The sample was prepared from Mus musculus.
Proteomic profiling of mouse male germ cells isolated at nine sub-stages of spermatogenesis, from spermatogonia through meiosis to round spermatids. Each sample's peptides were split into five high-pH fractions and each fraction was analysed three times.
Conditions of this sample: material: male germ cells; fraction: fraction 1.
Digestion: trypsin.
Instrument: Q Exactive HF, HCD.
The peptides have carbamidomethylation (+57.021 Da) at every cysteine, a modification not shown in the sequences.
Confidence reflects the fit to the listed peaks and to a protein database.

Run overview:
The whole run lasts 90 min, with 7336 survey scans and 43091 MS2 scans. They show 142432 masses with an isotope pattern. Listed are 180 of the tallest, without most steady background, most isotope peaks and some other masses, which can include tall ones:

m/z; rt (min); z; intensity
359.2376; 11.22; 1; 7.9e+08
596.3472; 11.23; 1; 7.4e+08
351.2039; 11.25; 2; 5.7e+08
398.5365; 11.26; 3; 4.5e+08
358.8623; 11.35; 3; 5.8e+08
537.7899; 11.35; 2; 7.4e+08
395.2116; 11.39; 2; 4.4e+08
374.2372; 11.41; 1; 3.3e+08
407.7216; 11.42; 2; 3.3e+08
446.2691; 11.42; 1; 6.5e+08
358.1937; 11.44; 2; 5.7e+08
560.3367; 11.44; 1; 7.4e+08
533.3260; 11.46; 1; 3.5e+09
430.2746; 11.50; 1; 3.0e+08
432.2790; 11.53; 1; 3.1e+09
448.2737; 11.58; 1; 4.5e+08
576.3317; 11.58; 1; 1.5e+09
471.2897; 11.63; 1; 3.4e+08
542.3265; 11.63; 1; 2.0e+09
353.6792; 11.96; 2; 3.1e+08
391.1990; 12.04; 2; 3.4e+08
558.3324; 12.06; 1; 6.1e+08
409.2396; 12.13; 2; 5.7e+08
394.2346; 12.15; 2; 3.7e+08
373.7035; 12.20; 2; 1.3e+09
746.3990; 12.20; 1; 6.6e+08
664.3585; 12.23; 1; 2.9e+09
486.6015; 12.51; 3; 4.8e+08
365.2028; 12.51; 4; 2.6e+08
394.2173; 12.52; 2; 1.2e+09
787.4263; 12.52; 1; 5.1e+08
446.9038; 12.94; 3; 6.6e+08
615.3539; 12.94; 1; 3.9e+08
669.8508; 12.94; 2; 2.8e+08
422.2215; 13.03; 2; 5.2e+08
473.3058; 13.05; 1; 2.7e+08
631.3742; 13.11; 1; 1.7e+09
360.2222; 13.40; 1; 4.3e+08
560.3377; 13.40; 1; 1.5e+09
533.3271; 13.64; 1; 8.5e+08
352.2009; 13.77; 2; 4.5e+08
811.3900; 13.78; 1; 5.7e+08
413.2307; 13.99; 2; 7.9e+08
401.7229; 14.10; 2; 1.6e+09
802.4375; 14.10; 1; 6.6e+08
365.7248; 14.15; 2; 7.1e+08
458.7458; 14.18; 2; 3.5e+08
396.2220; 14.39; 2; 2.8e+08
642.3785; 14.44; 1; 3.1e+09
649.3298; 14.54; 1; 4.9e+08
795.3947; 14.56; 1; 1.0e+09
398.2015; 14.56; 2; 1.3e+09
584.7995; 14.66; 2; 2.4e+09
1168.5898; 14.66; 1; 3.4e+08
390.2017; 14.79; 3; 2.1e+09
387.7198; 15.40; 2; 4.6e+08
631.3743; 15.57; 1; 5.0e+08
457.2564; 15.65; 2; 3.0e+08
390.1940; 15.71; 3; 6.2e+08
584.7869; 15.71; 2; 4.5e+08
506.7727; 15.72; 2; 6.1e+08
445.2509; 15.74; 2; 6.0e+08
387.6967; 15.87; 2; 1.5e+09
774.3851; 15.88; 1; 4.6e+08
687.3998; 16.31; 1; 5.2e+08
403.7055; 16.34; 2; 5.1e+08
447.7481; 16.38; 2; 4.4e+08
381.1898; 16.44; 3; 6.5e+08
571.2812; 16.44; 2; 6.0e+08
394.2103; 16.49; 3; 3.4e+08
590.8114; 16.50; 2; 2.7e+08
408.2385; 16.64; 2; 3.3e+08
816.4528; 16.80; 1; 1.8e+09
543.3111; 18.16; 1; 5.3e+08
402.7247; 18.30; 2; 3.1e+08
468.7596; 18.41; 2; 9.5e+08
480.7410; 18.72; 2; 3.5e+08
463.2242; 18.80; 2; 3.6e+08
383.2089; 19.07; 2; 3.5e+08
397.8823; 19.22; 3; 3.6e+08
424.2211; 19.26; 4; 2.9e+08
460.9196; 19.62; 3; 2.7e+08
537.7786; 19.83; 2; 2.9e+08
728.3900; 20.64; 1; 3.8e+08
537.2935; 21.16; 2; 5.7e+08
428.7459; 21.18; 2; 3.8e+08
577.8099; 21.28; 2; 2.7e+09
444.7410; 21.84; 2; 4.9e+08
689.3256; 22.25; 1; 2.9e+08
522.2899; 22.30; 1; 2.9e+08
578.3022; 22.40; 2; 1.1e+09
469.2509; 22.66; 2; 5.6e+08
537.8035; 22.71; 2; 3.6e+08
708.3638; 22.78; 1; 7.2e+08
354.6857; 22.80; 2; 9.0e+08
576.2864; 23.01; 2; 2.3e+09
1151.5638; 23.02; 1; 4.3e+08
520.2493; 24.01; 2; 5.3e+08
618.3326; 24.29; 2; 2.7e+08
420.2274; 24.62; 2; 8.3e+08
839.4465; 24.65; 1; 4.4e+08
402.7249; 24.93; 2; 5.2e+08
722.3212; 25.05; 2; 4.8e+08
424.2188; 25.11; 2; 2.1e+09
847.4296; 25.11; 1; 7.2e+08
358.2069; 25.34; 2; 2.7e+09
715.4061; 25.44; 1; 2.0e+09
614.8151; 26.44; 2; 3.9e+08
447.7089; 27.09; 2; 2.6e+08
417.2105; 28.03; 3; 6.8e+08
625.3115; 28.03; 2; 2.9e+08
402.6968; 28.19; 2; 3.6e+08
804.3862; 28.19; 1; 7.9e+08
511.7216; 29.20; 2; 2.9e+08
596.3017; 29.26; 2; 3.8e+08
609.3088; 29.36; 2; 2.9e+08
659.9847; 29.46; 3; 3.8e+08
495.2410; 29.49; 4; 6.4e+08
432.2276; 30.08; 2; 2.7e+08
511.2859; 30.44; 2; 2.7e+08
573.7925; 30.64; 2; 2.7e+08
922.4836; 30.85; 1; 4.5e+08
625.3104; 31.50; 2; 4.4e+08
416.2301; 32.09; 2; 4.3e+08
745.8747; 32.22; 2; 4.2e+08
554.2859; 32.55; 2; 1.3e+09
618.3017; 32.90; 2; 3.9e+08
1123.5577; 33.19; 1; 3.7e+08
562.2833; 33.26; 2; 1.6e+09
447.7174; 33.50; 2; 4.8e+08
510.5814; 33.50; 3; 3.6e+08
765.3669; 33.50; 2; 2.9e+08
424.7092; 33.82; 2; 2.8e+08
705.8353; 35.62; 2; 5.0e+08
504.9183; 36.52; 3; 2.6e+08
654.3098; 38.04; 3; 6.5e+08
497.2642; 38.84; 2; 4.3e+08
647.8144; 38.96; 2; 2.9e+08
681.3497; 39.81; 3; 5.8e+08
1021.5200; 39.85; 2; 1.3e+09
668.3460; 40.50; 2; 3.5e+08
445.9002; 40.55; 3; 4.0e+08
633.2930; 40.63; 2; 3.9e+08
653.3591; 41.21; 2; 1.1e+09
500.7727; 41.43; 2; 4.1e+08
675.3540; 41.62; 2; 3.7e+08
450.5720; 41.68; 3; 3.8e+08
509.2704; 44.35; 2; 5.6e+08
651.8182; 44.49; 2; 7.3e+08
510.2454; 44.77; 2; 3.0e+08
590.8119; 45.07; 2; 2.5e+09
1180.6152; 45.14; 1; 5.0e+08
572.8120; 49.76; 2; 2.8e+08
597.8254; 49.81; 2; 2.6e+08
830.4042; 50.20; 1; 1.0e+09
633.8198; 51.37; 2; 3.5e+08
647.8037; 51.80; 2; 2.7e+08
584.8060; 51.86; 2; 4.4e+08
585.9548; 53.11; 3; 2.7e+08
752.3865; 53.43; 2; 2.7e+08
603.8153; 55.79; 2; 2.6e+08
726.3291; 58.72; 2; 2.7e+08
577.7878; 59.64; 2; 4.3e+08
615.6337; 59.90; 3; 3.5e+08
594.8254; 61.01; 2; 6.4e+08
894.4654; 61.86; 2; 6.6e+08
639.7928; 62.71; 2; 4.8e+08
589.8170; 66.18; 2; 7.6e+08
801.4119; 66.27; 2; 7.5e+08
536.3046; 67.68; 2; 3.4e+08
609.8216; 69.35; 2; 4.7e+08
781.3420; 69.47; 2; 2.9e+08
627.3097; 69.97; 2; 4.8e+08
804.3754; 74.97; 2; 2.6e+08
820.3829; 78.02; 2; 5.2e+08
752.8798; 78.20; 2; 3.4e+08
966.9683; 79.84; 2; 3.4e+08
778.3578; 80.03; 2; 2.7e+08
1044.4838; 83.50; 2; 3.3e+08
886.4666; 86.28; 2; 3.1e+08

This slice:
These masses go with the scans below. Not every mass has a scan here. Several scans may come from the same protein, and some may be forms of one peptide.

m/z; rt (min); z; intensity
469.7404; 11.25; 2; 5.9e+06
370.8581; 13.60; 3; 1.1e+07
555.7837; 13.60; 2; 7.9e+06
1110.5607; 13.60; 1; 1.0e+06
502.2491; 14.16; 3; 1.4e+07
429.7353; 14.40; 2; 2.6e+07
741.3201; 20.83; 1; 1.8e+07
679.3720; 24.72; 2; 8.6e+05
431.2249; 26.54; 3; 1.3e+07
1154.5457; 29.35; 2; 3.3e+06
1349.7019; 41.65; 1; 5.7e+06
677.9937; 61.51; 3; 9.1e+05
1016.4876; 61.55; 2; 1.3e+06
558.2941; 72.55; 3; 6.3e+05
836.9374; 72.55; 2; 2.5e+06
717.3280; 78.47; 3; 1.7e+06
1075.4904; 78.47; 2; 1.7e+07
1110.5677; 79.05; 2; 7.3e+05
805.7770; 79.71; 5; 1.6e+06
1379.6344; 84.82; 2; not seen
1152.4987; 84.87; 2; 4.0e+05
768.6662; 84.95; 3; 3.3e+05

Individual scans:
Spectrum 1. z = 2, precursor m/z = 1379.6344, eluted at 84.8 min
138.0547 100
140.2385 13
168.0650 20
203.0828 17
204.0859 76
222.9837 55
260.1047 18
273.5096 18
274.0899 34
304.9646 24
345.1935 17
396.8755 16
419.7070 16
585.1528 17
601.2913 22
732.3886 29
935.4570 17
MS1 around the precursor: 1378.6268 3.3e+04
Assignment: MAGIEVTEEMTMEQLEAMTGGEQLK isolated at M+2
Estimated probability: 60%
Source protein: THO complex subunit 2 (Thoc2l, E9Q5E2), if the peptide is right
Marked peaks:
732.3886,y7
203.0828,b2
260.1047,b3
601.2913,b6

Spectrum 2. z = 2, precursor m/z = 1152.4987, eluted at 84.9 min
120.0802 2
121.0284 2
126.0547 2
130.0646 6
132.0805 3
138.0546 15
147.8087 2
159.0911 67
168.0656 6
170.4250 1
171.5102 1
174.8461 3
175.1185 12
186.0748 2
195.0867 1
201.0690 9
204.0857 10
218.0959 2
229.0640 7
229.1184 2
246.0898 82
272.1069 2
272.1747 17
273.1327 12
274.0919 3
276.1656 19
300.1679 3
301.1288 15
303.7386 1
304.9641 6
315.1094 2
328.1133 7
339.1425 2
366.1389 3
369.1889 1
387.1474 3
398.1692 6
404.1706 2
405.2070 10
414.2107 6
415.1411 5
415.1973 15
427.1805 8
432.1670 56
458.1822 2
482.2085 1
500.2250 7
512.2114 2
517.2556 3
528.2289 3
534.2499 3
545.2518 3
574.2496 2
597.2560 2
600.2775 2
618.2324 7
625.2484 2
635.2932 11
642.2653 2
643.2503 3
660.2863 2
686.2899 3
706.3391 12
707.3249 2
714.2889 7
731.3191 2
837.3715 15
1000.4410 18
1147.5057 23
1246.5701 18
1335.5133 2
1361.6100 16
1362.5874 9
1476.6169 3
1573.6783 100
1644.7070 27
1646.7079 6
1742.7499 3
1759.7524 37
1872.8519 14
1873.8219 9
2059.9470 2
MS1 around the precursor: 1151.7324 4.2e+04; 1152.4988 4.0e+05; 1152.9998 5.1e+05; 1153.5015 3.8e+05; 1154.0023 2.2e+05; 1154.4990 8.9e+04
Assignment: MNWIDAPDDVFYMATEETR
Estimated probability: 99%
Source protein: Metastasis-associated protein MTA1 (Mta1, Q8K4B0)
Marked peaks:
175.1185,y1
276.1656,y2
405.2070,y3
534.2499,y4
635.2932,y5
706.3391,y6
837.3715,y7
1000.4410,y8
1147.5057,y9
574.2496,y9 2+
1246.5701,y10
1361.6100,y11
1476.6169,y12
1573.6783,y13
1644.7070,y14
1759.7524,y15
1872.8519,y16
246.0898,b2
432.1670,b3
545.2518,b4
660.2863,b5
731.3191,b6
1742.7499,y15-NH3
229.0640,b2-NH3
415.1411,b3-NH3
528.2289,b4-NH3
642.2653,b5-H2O
643.2503,b5-NH3
714.2889,b6-NH3
218.0959,a2
404.1706,a3
517.2556,a4
229.1184,int(ID)
272.1747,int(WI-CO)
273.1327,int(NW-CO)
300.1679,int(WI)
301.1288,int(NW)
328.1133,int(PDD)
414.2107,int(NWI)
415.1973,int(WID)
427.1805,int(PDDV)
120.0802,Imm-F
159.0911,Imm-W

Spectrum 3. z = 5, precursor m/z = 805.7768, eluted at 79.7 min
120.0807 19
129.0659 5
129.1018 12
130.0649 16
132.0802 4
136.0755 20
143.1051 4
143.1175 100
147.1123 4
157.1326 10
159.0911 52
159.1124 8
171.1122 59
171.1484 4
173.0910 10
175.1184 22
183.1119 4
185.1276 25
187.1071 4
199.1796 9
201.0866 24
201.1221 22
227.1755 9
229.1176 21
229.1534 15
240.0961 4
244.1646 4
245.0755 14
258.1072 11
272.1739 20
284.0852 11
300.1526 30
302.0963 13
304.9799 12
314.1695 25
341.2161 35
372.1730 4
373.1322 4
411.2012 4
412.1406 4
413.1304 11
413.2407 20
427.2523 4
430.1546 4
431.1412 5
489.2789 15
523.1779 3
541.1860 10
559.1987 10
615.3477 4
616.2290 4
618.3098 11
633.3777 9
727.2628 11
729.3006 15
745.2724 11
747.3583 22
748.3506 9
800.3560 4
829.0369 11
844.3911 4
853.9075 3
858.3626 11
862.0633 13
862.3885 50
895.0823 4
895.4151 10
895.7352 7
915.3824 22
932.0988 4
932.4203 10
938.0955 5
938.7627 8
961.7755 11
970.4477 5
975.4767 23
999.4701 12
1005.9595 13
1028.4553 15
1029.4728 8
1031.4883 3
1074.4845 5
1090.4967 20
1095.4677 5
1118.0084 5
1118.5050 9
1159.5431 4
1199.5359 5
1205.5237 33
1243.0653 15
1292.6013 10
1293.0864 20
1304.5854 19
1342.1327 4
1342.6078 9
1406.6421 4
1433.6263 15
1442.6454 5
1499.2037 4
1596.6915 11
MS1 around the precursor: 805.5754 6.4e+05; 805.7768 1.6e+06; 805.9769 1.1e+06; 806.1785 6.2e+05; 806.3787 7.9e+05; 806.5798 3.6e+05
Assignment: AVEGDEQWILAEVVSYSHATNKYEVDDIDEEGKER isolated at M+1
Estimated probability: 99%
Source protein: SAGA-associated factor 29 (Sgf29, Q9DA08)
Marked peaks:
175.1184,y1
489.2789,y4
618.3098,y5
747.3583,y6
862.3885,y7
975.4767,y8
1090.4967,y9
1205.5237,y10
1304.5854,y11
1433.6263,y12
1596.6915,y13
970.4477,y16 2+
1005.9595,y17 2+
1074.4845,y18 2+
1118.0084,y19 2+
1199.5359,y20 2+
1243.0653,y21 2+
829.0369,y21 3+
1292.6013,y22 2+
862.0633,y22 3+
1342.1327,y23 2+
895.0823,y23 3+
1406.6421,y24 2+
938.0955,y24 3+
961.7755,y25 3+
999.4701,y26 3+
171.1122,b2
300.1526,b3
729.3006,b7
915.3824,b8
1028.4553,b9
143.1175,a2
157.1326,int(LA-CO)
159.1124,int(VS-CO)
173.0910,int(AT)
185.1276,int(LA)
187.1071,int(VS)
199.1796,int(IL-CO)
201.0866,int(AE)
201.1221,int(VE-CO)
227.1755,int(IL)
229.1176,int(VE)
240.0961,int(EQ-H2O)
245.0755,int(DE)
258.1072,int(EQ)
284.0852,int(EGD-H2O)
302.0963,int(EGD)
314.1695,int(LAE)
373.1322,int(DEQ)
427.2523,int(ILAE)
430.1546,int(GDEQ)
431.1412,int(EGDE)
136.0755,Imm-Y
159.0911,Imm-W
895.4151,y23 3+ isotope
1118.5050,y19 2+ isotope

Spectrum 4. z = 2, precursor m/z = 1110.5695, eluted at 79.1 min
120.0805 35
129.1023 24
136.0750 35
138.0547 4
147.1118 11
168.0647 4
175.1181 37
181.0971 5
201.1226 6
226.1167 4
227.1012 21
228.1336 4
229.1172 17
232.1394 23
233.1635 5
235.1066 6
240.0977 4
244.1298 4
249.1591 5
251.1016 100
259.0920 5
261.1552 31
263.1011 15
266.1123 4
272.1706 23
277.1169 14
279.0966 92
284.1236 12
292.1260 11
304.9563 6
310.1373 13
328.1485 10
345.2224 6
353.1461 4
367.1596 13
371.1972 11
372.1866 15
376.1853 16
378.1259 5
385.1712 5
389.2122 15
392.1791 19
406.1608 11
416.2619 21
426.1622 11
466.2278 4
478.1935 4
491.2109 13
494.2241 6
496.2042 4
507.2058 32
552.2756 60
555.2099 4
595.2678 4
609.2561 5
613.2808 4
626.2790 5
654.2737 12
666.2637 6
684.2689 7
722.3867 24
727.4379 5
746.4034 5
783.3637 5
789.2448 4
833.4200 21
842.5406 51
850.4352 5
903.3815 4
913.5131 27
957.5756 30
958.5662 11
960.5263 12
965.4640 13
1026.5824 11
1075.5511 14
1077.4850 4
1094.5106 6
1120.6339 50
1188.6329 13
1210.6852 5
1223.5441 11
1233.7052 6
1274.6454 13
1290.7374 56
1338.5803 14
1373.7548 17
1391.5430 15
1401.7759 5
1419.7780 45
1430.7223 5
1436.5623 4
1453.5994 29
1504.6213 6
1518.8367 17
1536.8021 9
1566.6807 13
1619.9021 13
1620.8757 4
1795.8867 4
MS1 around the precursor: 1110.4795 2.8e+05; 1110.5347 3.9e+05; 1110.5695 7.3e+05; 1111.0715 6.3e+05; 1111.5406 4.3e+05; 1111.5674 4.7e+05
Assignment: STEGPETVEGIYN[Deamidated]TVLLAIGR
Estimated probability: 99%
Source protein: Thioredoxin reductase 3 (Txnrd3, Q99MD6)
Marked peaks:
175.1181,y1
232.1394,y2
345.2224,y3
416.2619,y4
842.5406,y8
957.5756,y9
1120.6339,y10
1233.7052,y11
1290.7374,y12
1419.7780,y13
1518.8367,y14
1619.9021,y15
1401.7759,y13-H2O
266.1123,int(EGP-H2O)
284.1236,int(EGP)
310.1373,int(PET-H2O)
328.1485,int(PET)
385.1712,int(TEGP)
392.1791,int(IYN[Deamidated])
613.2808,int(PETVEG)
136.0750,Imm-Y

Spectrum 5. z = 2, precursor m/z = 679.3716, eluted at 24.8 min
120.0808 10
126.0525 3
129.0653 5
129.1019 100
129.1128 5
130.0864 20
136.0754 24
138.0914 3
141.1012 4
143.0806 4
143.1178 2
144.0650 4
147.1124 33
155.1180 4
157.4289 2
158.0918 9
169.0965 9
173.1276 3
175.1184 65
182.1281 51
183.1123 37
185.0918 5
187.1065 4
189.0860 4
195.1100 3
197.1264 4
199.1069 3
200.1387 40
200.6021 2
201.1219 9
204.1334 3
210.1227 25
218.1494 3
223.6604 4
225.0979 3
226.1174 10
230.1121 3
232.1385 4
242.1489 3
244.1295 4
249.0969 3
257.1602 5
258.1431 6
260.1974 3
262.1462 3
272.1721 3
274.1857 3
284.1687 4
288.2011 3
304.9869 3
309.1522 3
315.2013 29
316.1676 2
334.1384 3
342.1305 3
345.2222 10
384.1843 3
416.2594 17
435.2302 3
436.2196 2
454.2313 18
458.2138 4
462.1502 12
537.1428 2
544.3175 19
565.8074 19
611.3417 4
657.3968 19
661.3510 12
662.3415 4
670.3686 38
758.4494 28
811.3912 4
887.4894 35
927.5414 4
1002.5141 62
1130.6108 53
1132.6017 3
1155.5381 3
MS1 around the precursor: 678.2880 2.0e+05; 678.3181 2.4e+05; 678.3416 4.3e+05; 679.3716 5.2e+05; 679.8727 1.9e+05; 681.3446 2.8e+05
Assignment: QVKDETLQAAVR
Estimated probability: 99%
Source protein: Calcium-independent phospholipase A2-gamma (Pnpla8, Q8K1N1)
Marked peaks:
175.1184,y1
274.1857,y2
345.2222,y3
416.2594,y4
544.3175,y5
657.3968,y6
758.4494,y7
887.4894,y8
1002.5141,y9
1130.6108,y10
565.8074,y10 2+
158.0918,y1-NH3
257.1602,y2-NH3
210.1227,b2-H2O
454.2313,b4-NH3
200.1387,a2
670.3686,precursor-H2O 2+
143.0806,int(AA)
242.1489,int(LQ)
244.1295,int(KD)
129.1128,Imm-R

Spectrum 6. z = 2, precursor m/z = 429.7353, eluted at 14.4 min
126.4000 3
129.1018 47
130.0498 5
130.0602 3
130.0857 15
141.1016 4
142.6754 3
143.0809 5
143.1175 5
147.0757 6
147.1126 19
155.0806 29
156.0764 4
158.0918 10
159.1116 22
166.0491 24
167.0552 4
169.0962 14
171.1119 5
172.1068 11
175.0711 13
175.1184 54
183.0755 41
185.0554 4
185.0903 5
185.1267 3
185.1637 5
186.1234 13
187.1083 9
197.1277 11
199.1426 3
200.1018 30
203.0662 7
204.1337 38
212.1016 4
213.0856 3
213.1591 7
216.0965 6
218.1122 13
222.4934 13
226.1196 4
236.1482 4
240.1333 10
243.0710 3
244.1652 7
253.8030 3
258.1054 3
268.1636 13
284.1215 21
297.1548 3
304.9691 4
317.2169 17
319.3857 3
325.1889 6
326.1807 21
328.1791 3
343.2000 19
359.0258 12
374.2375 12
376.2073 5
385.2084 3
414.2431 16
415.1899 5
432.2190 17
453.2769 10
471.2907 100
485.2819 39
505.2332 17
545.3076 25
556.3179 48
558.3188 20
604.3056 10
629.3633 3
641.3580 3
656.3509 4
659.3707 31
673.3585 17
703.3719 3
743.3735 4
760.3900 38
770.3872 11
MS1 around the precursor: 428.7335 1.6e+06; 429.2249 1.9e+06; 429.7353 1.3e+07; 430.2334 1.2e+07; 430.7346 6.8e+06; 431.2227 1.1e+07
Assignment: AQTSPGLGK
Estimated probability: 99%
Source protein: Thioredoxin reductase 3 (Txnrd3, Q99MD6)
Marked peaks:
147.1126,y1
204.1337,y2
317.2169,y3
374.2375,y4
471.2907,y5
236.1482,y5 2+
558.3188,y6
659.3707,y7
200.1018,b2
129.1018,y1-H2O
130.0857,y1-NH3
186.1234,y2-H2O
187.1083,y2-NH3
641.3580,y7-H2O
385.2084,y8-H2O 2+
183.0755,b2-NH3
284.1215,b3-NH3
172.1068,a2
268.1636,int(PGL)

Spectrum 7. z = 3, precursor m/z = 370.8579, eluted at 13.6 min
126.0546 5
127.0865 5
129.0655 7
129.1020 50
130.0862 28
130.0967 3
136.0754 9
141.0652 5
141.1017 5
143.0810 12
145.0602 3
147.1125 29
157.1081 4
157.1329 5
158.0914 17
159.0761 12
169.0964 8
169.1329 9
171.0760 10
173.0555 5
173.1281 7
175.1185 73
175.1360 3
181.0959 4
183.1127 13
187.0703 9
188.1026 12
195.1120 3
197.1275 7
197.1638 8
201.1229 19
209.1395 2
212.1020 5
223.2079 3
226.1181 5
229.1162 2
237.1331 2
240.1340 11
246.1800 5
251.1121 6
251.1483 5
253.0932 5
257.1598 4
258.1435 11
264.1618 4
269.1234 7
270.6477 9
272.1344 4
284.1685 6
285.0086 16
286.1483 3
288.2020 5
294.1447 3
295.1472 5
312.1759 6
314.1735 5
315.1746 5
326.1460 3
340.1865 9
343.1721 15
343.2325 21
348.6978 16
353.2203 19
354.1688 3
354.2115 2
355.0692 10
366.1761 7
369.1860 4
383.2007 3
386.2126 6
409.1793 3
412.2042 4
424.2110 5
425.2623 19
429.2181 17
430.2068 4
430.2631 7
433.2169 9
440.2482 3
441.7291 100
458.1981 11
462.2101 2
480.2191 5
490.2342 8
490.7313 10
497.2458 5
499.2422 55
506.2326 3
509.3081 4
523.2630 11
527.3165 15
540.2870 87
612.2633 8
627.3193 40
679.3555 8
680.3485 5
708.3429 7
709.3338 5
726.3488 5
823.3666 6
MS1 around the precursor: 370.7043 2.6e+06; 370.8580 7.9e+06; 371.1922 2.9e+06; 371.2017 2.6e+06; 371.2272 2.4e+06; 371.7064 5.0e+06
Assignment: LDGERPGPNR
Estimated probability: 99%
Source protein: Metastasis-associated protein MTA1 (Mta1, Q8K4B0)
Marked peaks:
175.1185,y1
386.2126,y3
540.2870,y5
270.6477,y5 2+
348.6978,y6 2+
441.7291,y8 2+
499.2422,y9 2+
229.1162,b2
157.1081,y1-H2O
158.0914,y1-NH3
272.1344,y2-NH3
369.1860,y3-NH3
523.2630,y5-NH3
679.3555,y6-NH3
340.1865,y6-NH3 2+
433.2169,y8-NH3 2+
490.2342,y9-H2O 2+
490.7313,y9-NH3 2+
201.1229,a2
258.1435,a3
145.0602,int(DG-CO)
159.0761,int(GE-CO)
173.0555,int(DG)
187.0703,int(GE)
212.1020,int(PN)
269.1234,int(GPN)
286.1483,int(ER)
343.1721,int(GER)
366.1761,int(PGPN)
383.2007,int(ERP)
458.1981,int(DGER)

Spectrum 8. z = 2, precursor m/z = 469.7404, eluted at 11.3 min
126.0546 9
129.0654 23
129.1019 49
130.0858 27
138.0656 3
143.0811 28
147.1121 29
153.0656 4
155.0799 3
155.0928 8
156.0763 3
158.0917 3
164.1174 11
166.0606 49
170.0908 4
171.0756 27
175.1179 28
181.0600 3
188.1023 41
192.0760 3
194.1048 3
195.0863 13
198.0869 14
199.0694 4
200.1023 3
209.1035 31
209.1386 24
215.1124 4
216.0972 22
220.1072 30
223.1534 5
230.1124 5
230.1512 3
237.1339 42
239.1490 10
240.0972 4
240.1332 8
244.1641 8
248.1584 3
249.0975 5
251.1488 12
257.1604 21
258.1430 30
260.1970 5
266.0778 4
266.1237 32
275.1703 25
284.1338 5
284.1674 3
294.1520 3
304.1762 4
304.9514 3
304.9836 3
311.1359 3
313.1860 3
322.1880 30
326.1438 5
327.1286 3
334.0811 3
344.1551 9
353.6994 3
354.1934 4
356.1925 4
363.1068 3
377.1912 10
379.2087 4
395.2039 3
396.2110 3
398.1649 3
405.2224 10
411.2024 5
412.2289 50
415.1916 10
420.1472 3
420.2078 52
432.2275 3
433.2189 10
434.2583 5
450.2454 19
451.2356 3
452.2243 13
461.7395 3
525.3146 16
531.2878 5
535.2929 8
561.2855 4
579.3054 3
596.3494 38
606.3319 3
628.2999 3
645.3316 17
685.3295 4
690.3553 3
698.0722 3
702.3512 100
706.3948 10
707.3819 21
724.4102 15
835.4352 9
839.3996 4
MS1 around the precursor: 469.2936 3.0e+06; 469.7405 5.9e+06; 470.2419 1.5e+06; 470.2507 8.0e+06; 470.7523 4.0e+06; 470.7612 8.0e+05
Assignment: VHGNTGPTR
Estimated probability: 98%
Source protein: U5 small nuclear ribonucleoprotein TSSC4 (Tssc4, Q9JHE7)
Marked peaks:
175.1179,y1
531.2878,y5
645.3316,y6
702.3512,y7
839.3996,y8
420.2078,y8 2+
237.1339,b2
294.1520,b3
158.0917,y1-NH3
356.1925,y3-NH3
412.2289,y4-H2O
628.2999,y6-NH3
685.3295,y7-NH3
411.2024,y8-H2O 2+
209.1386,a2

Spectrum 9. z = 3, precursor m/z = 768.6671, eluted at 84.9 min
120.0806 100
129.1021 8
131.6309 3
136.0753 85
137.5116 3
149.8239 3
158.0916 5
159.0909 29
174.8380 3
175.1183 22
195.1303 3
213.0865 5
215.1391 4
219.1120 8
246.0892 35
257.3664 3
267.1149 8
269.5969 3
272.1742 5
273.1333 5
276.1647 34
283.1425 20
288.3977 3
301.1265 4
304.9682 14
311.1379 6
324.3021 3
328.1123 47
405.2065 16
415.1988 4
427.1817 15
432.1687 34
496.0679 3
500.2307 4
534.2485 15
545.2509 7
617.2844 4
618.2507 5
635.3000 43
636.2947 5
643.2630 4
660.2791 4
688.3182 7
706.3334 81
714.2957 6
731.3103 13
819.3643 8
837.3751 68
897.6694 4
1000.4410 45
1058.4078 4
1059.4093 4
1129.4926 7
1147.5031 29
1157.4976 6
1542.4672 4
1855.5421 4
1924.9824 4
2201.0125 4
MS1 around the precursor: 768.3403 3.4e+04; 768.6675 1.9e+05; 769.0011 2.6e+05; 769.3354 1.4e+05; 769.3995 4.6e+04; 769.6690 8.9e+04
The same neutral mass as scan 2, at another charge and at about the same time. The peaks in common include that scan's y2, y3, y4, y5, y6, y7, y8 and y9.
Assignment: MNWIDAPDDVFYMATEETR
Estimated probability: 99%
Source protein: Metastasis-associated protein MTA1 (Mta1, Q8K4B0)
Marked peaks:
175.1183,y1
276.1647,y2
405.2065,y3
534.2485,y4
635.3000,y5
706.3334,y6
837.3751,y7
1000.4410,y8
1147.5031,y9
246.0892,b2
432.1687,b3
545.2509,b4
660.2791,b5
731.3103,b6
1058.4078,b9
1157.4976,b10
158.0916,y1-NH3
617.2844,y5-H2O
688.3182,y6-H2O
819.3643,y7-H2O
1129.4926,y9-H2O
714.2957,b6-NH3
213.0865,int(PD)
273.1333,int(NW-CO)
283.1425,int(FY-CO)
301.1265,int(NW)
311.1379,int(FY)
328.1123,int(PDD)
415.1988,int(WID)
427.1817,int(PDDV)
120.0806,Imm-F
136.0753,Imm-Y
159.0909,Imm-W
1059.4093,b9 isotope

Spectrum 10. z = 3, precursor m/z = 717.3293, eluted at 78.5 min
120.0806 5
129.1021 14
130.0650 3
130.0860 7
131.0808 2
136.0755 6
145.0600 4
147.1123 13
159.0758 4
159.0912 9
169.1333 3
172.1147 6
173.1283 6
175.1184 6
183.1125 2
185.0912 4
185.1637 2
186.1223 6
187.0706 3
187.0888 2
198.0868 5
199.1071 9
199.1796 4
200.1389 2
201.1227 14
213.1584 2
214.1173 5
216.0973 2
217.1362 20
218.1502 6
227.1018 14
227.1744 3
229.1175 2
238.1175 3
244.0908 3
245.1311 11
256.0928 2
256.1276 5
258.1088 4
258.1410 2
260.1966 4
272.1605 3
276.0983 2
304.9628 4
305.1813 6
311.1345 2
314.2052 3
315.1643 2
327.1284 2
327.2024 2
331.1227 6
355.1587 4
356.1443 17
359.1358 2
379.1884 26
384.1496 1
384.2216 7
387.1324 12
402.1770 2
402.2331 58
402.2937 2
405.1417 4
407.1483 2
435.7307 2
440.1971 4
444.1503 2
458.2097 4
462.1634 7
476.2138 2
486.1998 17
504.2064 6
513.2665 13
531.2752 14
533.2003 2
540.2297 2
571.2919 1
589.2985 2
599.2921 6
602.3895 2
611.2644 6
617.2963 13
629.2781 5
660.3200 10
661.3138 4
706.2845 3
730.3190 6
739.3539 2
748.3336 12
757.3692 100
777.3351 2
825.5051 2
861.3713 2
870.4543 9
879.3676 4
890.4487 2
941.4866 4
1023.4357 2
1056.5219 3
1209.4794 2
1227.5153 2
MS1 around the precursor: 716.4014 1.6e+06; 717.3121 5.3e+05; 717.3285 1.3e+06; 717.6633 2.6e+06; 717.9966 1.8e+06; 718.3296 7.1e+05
Assignment: N[Deamidated]GMTVLMMGSADALPEEPSAK
Estimated probability: 99%
Source protein: Ubiquitin carboxyl-terminal hydrolase 14 (Usp14, Q9JMA1)
Marked peaks:
147.1123,y1
218.1502,y2
305.1813,y3
402.2331,y4
531.2752,y5
660.3200,y6
757.3692,y7
379.1884,y7 2+
870.4543,y8
435.7307,y8 2+
941.4866,y9
1056.5219,y10
405.1417,b4
504.2064,b5
617.2963,b6
748.3336,b7
879.3676,b8
1023.4357,b10
1209.4794,b12
129.1021,y1-H2O
130.0860,y1-NH3
200.1389,y2-H2O
201.1227,y2-NH3
384.2216,y4-H2O
513.2665,y5-H2O
739.3539,y7-H2O
387.1324,b4-H2O
486.1998,b5-H2O
730.3190,b7-H2O
861.3713,b8-H2O
145.0600,a2
276.0983,a3
476.2138,a5
589.2985,a6
131.0808,int(SA-CO)
159.0758,int(SA)
185.0912,int(PS)
185.1637,int(VL-CO)
187.0706,int(AD)
198.0868,int(GSA-H2O)
199.1071,int(PE-CO)
213.1584,int(VL)
216.0973,int(GSA)
217.1362,int(LM-CO)
227.1018,int(PE)
238.1175,int(PSA-H2O)
245.1311,int(LM)
256.1276,int(PSA)
258.1088,int(ADA)
314.2052,int(TVL)
331.1227,int(GSAD)
356.1443,int(PEE)
540.2297,int(PEEPS)
611.2644,int(PEEPSA)

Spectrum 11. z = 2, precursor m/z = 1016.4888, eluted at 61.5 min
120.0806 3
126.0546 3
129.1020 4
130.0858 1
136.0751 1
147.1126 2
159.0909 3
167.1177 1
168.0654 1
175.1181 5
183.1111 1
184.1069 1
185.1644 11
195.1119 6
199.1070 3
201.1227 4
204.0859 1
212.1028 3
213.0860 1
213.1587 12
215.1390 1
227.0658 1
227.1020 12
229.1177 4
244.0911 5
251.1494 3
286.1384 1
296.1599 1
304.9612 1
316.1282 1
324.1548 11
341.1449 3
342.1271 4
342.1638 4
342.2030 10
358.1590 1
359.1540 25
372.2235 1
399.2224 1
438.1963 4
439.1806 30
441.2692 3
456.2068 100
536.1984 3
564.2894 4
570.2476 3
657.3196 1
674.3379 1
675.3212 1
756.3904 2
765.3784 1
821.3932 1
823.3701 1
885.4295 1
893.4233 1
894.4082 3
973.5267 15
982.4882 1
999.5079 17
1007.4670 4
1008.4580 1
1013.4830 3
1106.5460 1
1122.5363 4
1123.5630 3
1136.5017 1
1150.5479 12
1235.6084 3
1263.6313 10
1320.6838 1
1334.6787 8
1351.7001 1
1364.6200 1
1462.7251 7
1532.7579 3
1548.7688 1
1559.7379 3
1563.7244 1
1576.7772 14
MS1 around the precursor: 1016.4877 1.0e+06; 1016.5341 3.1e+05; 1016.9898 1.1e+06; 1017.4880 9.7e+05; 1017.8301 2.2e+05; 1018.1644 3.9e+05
Assignment: LVEVEWEQHLAQNPPEN
Estimated probability: 99%
Source protein: Interferon-stimulated 20 kDa exonuclease-like 2 (Isg20l2, Q3U1G5)
Marked peaks:
359.1540,y3
456.2068,y4
570.2476,y5
213.1587,b2
342.2030,b3
441.2692,b4
756.3904,b6
885.4295,b7
1013.4830,b8
1150.5479,b9
1263.6313,b10
1334.6787,b11
1462.7251,b12
1576.7772,b13
244.0911,y2-H2O
341.1449,y3-H2O
342.1271,y3-NH3
438.1963,y4-H2O
439.1806,y4-NH3
1559.7379,b13-NH3
185.1644,a2
1548.7688,a13
167.1177,int(PP-CO)
184.1069,int(NP-CO)
195.1119,int(PP)
199.1070,int(PE-CO)
201.1227,int(VE-CO)
212.1028,int(NP)
227.1020,int(PE)
229.1177,int(VE)
251.1494,int(HL)
316.1282,int(EW)
324.1548,int(PPE)
358.1590,int(EVE)
159.0909,Imm-W

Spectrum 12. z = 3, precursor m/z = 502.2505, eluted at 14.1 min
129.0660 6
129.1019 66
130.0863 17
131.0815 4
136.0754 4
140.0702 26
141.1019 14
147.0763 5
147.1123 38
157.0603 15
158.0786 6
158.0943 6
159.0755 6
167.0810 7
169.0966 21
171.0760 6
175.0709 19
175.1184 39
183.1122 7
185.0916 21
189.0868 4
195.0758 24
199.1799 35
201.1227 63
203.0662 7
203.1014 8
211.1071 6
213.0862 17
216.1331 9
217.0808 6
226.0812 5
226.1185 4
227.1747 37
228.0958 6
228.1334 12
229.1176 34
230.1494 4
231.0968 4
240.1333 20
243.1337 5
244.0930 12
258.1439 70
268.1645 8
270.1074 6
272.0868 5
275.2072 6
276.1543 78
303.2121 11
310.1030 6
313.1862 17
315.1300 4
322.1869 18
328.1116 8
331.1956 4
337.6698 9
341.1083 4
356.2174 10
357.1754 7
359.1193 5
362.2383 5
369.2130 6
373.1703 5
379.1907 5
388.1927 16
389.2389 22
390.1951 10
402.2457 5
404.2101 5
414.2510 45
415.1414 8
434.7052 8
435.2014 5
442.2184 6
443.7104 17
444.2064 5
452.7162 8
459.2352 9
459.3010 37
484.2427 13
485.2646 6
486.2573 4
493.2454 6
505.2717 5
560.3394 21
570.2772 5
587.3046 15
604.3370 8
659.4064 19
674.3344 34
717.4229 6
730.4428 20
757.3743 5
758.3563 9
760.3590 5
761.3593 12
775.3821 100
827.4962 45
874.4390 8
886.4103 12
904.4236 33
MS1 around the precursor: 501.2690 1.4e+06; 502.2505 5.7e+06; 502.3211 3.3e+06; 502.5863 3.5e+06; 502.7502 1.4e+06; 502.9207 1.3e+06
Assignment: ETDSSSAPAVTPSKK
Estimated probability: 99%
Source protein: Ubiquitin carboxyl-terminal hydrolase 14 (Usp14, Q9JMA1)
Marked peaks:
147.1123,y1
275.2072,y2
362.2383,y3
230.1494,y4 2+
560.3394,y5
659.4064,y6
730.4428,y7
827.4962,y8
414.2510,y8 2+
459.2352,y14 3+
231.0968,b2
129.1019,y1-H2O
130.0863,y1-NH3
213.0862,b2-H2O
328.1116,b3-H2O
415.1414,b4-H2O
203.1014,a2

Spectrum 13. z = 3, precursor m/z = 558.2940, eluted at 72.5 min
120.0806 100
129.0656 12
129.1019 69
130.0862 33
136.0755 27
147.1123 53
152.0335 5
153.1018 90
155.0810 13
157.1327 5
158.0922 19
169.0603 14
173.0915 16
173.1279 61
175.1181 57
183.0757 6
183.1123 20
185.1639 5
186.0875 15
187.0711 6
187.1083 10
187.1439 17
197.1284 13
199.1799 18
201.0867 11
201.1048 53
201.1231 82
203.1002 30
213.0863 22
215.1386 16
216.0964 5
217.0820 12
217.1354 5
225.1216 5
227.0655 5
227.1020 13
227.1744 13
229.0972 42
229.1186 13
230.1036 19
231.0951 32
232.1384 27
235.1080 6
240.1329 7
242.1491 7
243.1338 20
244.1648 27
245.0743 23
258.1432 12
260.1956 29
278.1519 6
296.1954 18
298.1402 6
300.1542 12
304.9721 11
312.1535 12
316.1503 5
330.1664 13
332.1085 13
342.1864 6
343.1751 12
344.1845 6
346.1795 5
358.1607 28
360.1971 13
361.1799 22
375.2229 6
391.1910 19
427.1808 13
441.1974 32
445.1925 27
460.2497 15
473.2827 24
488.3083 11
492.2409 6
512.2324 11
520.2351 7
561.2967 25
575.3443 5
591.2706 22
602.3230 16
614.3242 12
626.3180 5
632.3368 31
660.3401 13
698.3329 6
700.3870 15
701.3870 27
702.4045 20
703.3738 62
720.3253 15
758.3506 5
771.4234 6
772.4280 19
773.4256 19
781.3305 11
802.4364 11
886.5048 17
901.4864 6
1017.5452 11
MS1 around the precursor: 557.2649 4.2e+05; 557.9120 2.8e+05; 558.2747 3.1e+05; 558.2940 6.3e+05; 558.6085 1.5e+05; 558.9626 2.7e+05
Assignment: LLAESEDLVTELQGR
Estimated probability: 90%
Source protein: NAD-dependent protein deacetylase sirtuin-7 (Sirt7, Q8BKJ9)
Marked peaks:
175.1181,y1
232.1384,y2
360.1971,y3
473.2827,y4
602.3230,y5
703.3738,y6
802.4364,y7
227.1744,b2
758.3506,b7
158.0922,y1-NH3
342.1864,y3-H2O
343.1751,y3-NH3
199.1799,a2

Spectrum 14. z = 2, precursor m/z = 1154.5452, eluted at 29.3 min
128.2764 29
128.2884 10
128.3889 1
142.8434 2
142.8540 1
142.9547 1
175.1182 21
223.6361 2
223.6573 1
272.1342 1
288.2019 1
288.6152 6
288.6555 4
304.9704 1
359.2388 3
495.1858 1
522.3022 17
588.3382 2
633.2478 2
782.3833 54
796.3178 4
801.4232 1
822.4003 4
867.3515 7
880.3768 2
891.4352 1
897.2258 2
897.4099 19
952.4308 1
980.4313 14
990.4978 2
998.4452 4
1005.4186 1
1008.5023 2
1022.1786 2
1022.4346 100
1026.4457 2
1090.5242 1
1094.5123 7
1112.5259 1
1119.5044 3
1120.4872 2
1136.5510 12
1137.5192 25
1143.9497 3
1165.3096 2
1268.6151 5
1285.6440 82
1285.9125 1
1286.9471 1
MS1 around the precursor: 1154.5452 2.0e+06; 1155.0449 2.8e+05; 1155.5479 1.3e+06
Assignment: DGMGMVEYLRKEDMEYALR isolated at M+2
Estimated probability: 85%
Source protein: Serine/arginine-rich splicing factor 9 (Srsf9, Q9D0B0)
Marked peaks:
175.1182,y1
288.2019,y2
359.2388,y3
522.3022,y4
782.3833,y6
897.4099,y7
1026.4457,y8
880.3768,y7-NH3
1137.5192,y9-NH3
495.1858,int(MEYA)

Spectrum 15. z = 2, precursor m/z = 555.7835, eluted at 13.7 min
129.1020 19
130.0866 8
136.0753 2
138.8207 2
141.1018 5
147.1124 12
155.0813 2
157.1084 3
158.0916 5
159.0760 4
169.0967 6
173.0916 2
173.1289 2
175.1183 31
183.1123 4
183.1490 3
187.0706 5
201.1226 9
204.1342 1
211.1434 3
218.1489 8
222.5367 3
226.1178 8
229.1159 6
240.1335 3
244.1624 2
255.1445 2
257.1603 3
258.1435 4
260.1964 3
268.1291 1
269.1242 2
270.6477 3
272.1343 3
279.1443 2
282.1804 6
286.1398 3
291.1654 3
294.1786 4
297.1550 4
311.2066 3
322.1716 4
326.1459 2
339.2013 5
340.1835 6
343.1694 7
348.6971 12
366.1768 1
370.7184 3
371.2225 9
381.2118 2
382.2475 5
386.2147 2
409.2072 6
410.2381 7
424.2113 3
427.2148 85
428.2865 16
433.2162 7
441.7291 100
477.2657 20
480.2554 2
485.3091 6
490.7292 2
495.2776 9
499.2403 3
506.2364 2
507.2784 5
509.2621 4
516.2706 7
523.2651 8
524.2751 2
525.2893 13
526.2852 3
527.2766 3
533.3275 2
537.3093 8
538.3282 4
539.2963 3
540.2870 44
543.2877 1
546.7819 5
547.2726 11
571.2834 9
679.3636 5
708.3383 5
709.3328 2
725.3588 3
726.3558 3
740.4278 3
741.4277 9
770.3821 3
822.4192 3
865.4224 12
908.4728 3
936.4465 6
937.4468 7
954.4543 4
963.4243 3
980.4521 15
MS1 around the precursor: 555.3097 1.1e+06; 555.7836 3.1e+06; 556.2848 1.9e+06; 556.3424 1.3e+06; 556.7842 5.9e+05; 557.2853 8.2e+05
Same neutral mass as scan 7, at another charge and at about the same time. Shared peaks include scan 7's b2, y1, y3, y5, y5 2+, y6 2+, y8 2+ and y9 2+.
Assignment: LDGERPGPNR
Estimated probability: 99%
Source protein: Metastasis-associated protein MTA1 (Mta1, Q8K4B0)
Marked peaks:
175.1183,y1
386.2147,y3
540.2870,y5
270.6477,y5 2+
348.6971,y6 2+
441.7291,y8 2+
499.2403,y9 2+
229.1159,b2
286.1398,b3
571.2834,b5
725.3588,b7
822.4192,b8
936.4465,b9
157.1084,y1-H2O
158.0916,y1-NH3
272.1343,y2-NH3
523.2651,y5-NH3
679.3636,y6-NH3
340.1835,y6-NH3 2+
865.4224,y8-NH3
433.2162,y8-NH3 2+
980.4521,y9-NH3
490.7292,y9-NH3 2+
268.1291,b3-H2O
708.3383,b7-NH3
201.1226,a2
258.1435,a3
543.2877,a5
546.7819,precursor-H2O 2+
547.2726,precursor-NH3 2+
155.0813,int(PG)
159.0760,int(GE-CO)
187.0706,int(GE)
269.1242,int(GPN)
343.1694,int(GER)
366.1768,int(PGPN)
937.4468,b9 isotope

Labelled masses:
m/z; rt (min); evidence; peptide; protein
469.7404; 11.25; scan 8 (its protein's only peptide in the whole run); VHGNTGPTR; Tssc4 (rests on one peptide)
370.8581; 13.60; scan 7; LDGERPGPNR; Mta1
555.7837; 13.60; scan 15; LDGERPGPNR; Mta1
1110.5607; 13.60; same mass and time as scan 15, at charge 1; LDGERPGPNR; Mta1
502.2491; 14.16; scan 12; ETDSSSAPAVTPSKK; Usp14
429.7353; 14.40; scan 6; AQTSPGLGK; Txnrd3
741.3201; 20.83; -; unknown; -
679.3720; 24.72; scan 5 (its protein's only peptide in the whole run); QVKDETLQAAVR; Pnpla8 (rests on one peptide)
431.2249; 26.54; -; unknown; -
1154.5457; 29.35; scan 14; DGMGMVEYLRKEDMEYALR isolated at M+2; Srsf9
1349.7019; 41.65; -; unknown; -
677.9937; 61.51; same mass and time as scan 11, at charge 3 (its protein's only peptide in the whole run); LVEVEWEQHLAQNPPEN; Isg20l2 (rests on one peptide)
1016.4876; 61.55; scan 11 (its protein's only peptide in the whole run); LVEVEWEQHLAQNPPEN; Isg20l2 (rests on one peptide)
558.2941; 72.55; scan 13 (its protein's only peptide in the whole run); LLAESEDLVTELQGR; Sirt7 (rests on one peptide)
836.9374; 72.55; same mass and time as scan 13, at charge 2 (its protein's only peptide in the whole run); LLAESEDLVTELQGR; Sirt7 (rests on one peptide)
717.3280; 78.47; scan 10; N[Deamidated]GMTVLMMGSADALPEEPSAK; Usp14
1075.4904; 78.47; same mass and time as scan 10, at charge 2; N[Deamidated]GMTVLMMGSADALPEEPSAK; Usp14
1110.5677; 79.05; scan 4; STEGPETVEGIYN[Deamidated]TVLLAIGR; Txnrd3
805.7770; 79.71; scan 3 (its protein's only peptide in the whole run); AVEGDEQWILAEVVSYSHATNKYEVDDIDEEGKER isolated at M+1; Sgf29 (rests on one peptide)
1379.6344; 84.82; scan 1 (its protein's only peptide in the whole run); MAGIEVTEEMTMEQLEAMTGGEQLK isolated at M+2 (uncertain); Thoc2l, if the peptide is right (rests on one peptide)
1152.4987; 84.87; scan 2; MNWIDAPDDVFYMATEETR; Mta1
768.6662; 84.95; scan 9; MNWIDAPDDVFYMATEETR; Mta1

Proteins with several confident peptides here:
- Scans 2, 7, 9 and 15: 2 peptides of Metastasis-associated protein MTA1 (Mta1, Q8K4B0). These scans cover residues 436-445 and 648-666 of its 715 residues.
- Scans 4 and 6: 2 peptides of Thioredoxin reductase 3 (Txnrd3, Q99MD6). These scans cover residues 13-21 and 426-446 of its 652 residues.
- Scans 10 and 12: 2 peptides of Ubiquitin carboxyl-terminal hydrolase 14 (Usp14, Q9JMA1). These scans cover residues 65-85 and 225-239 of its 493 residues.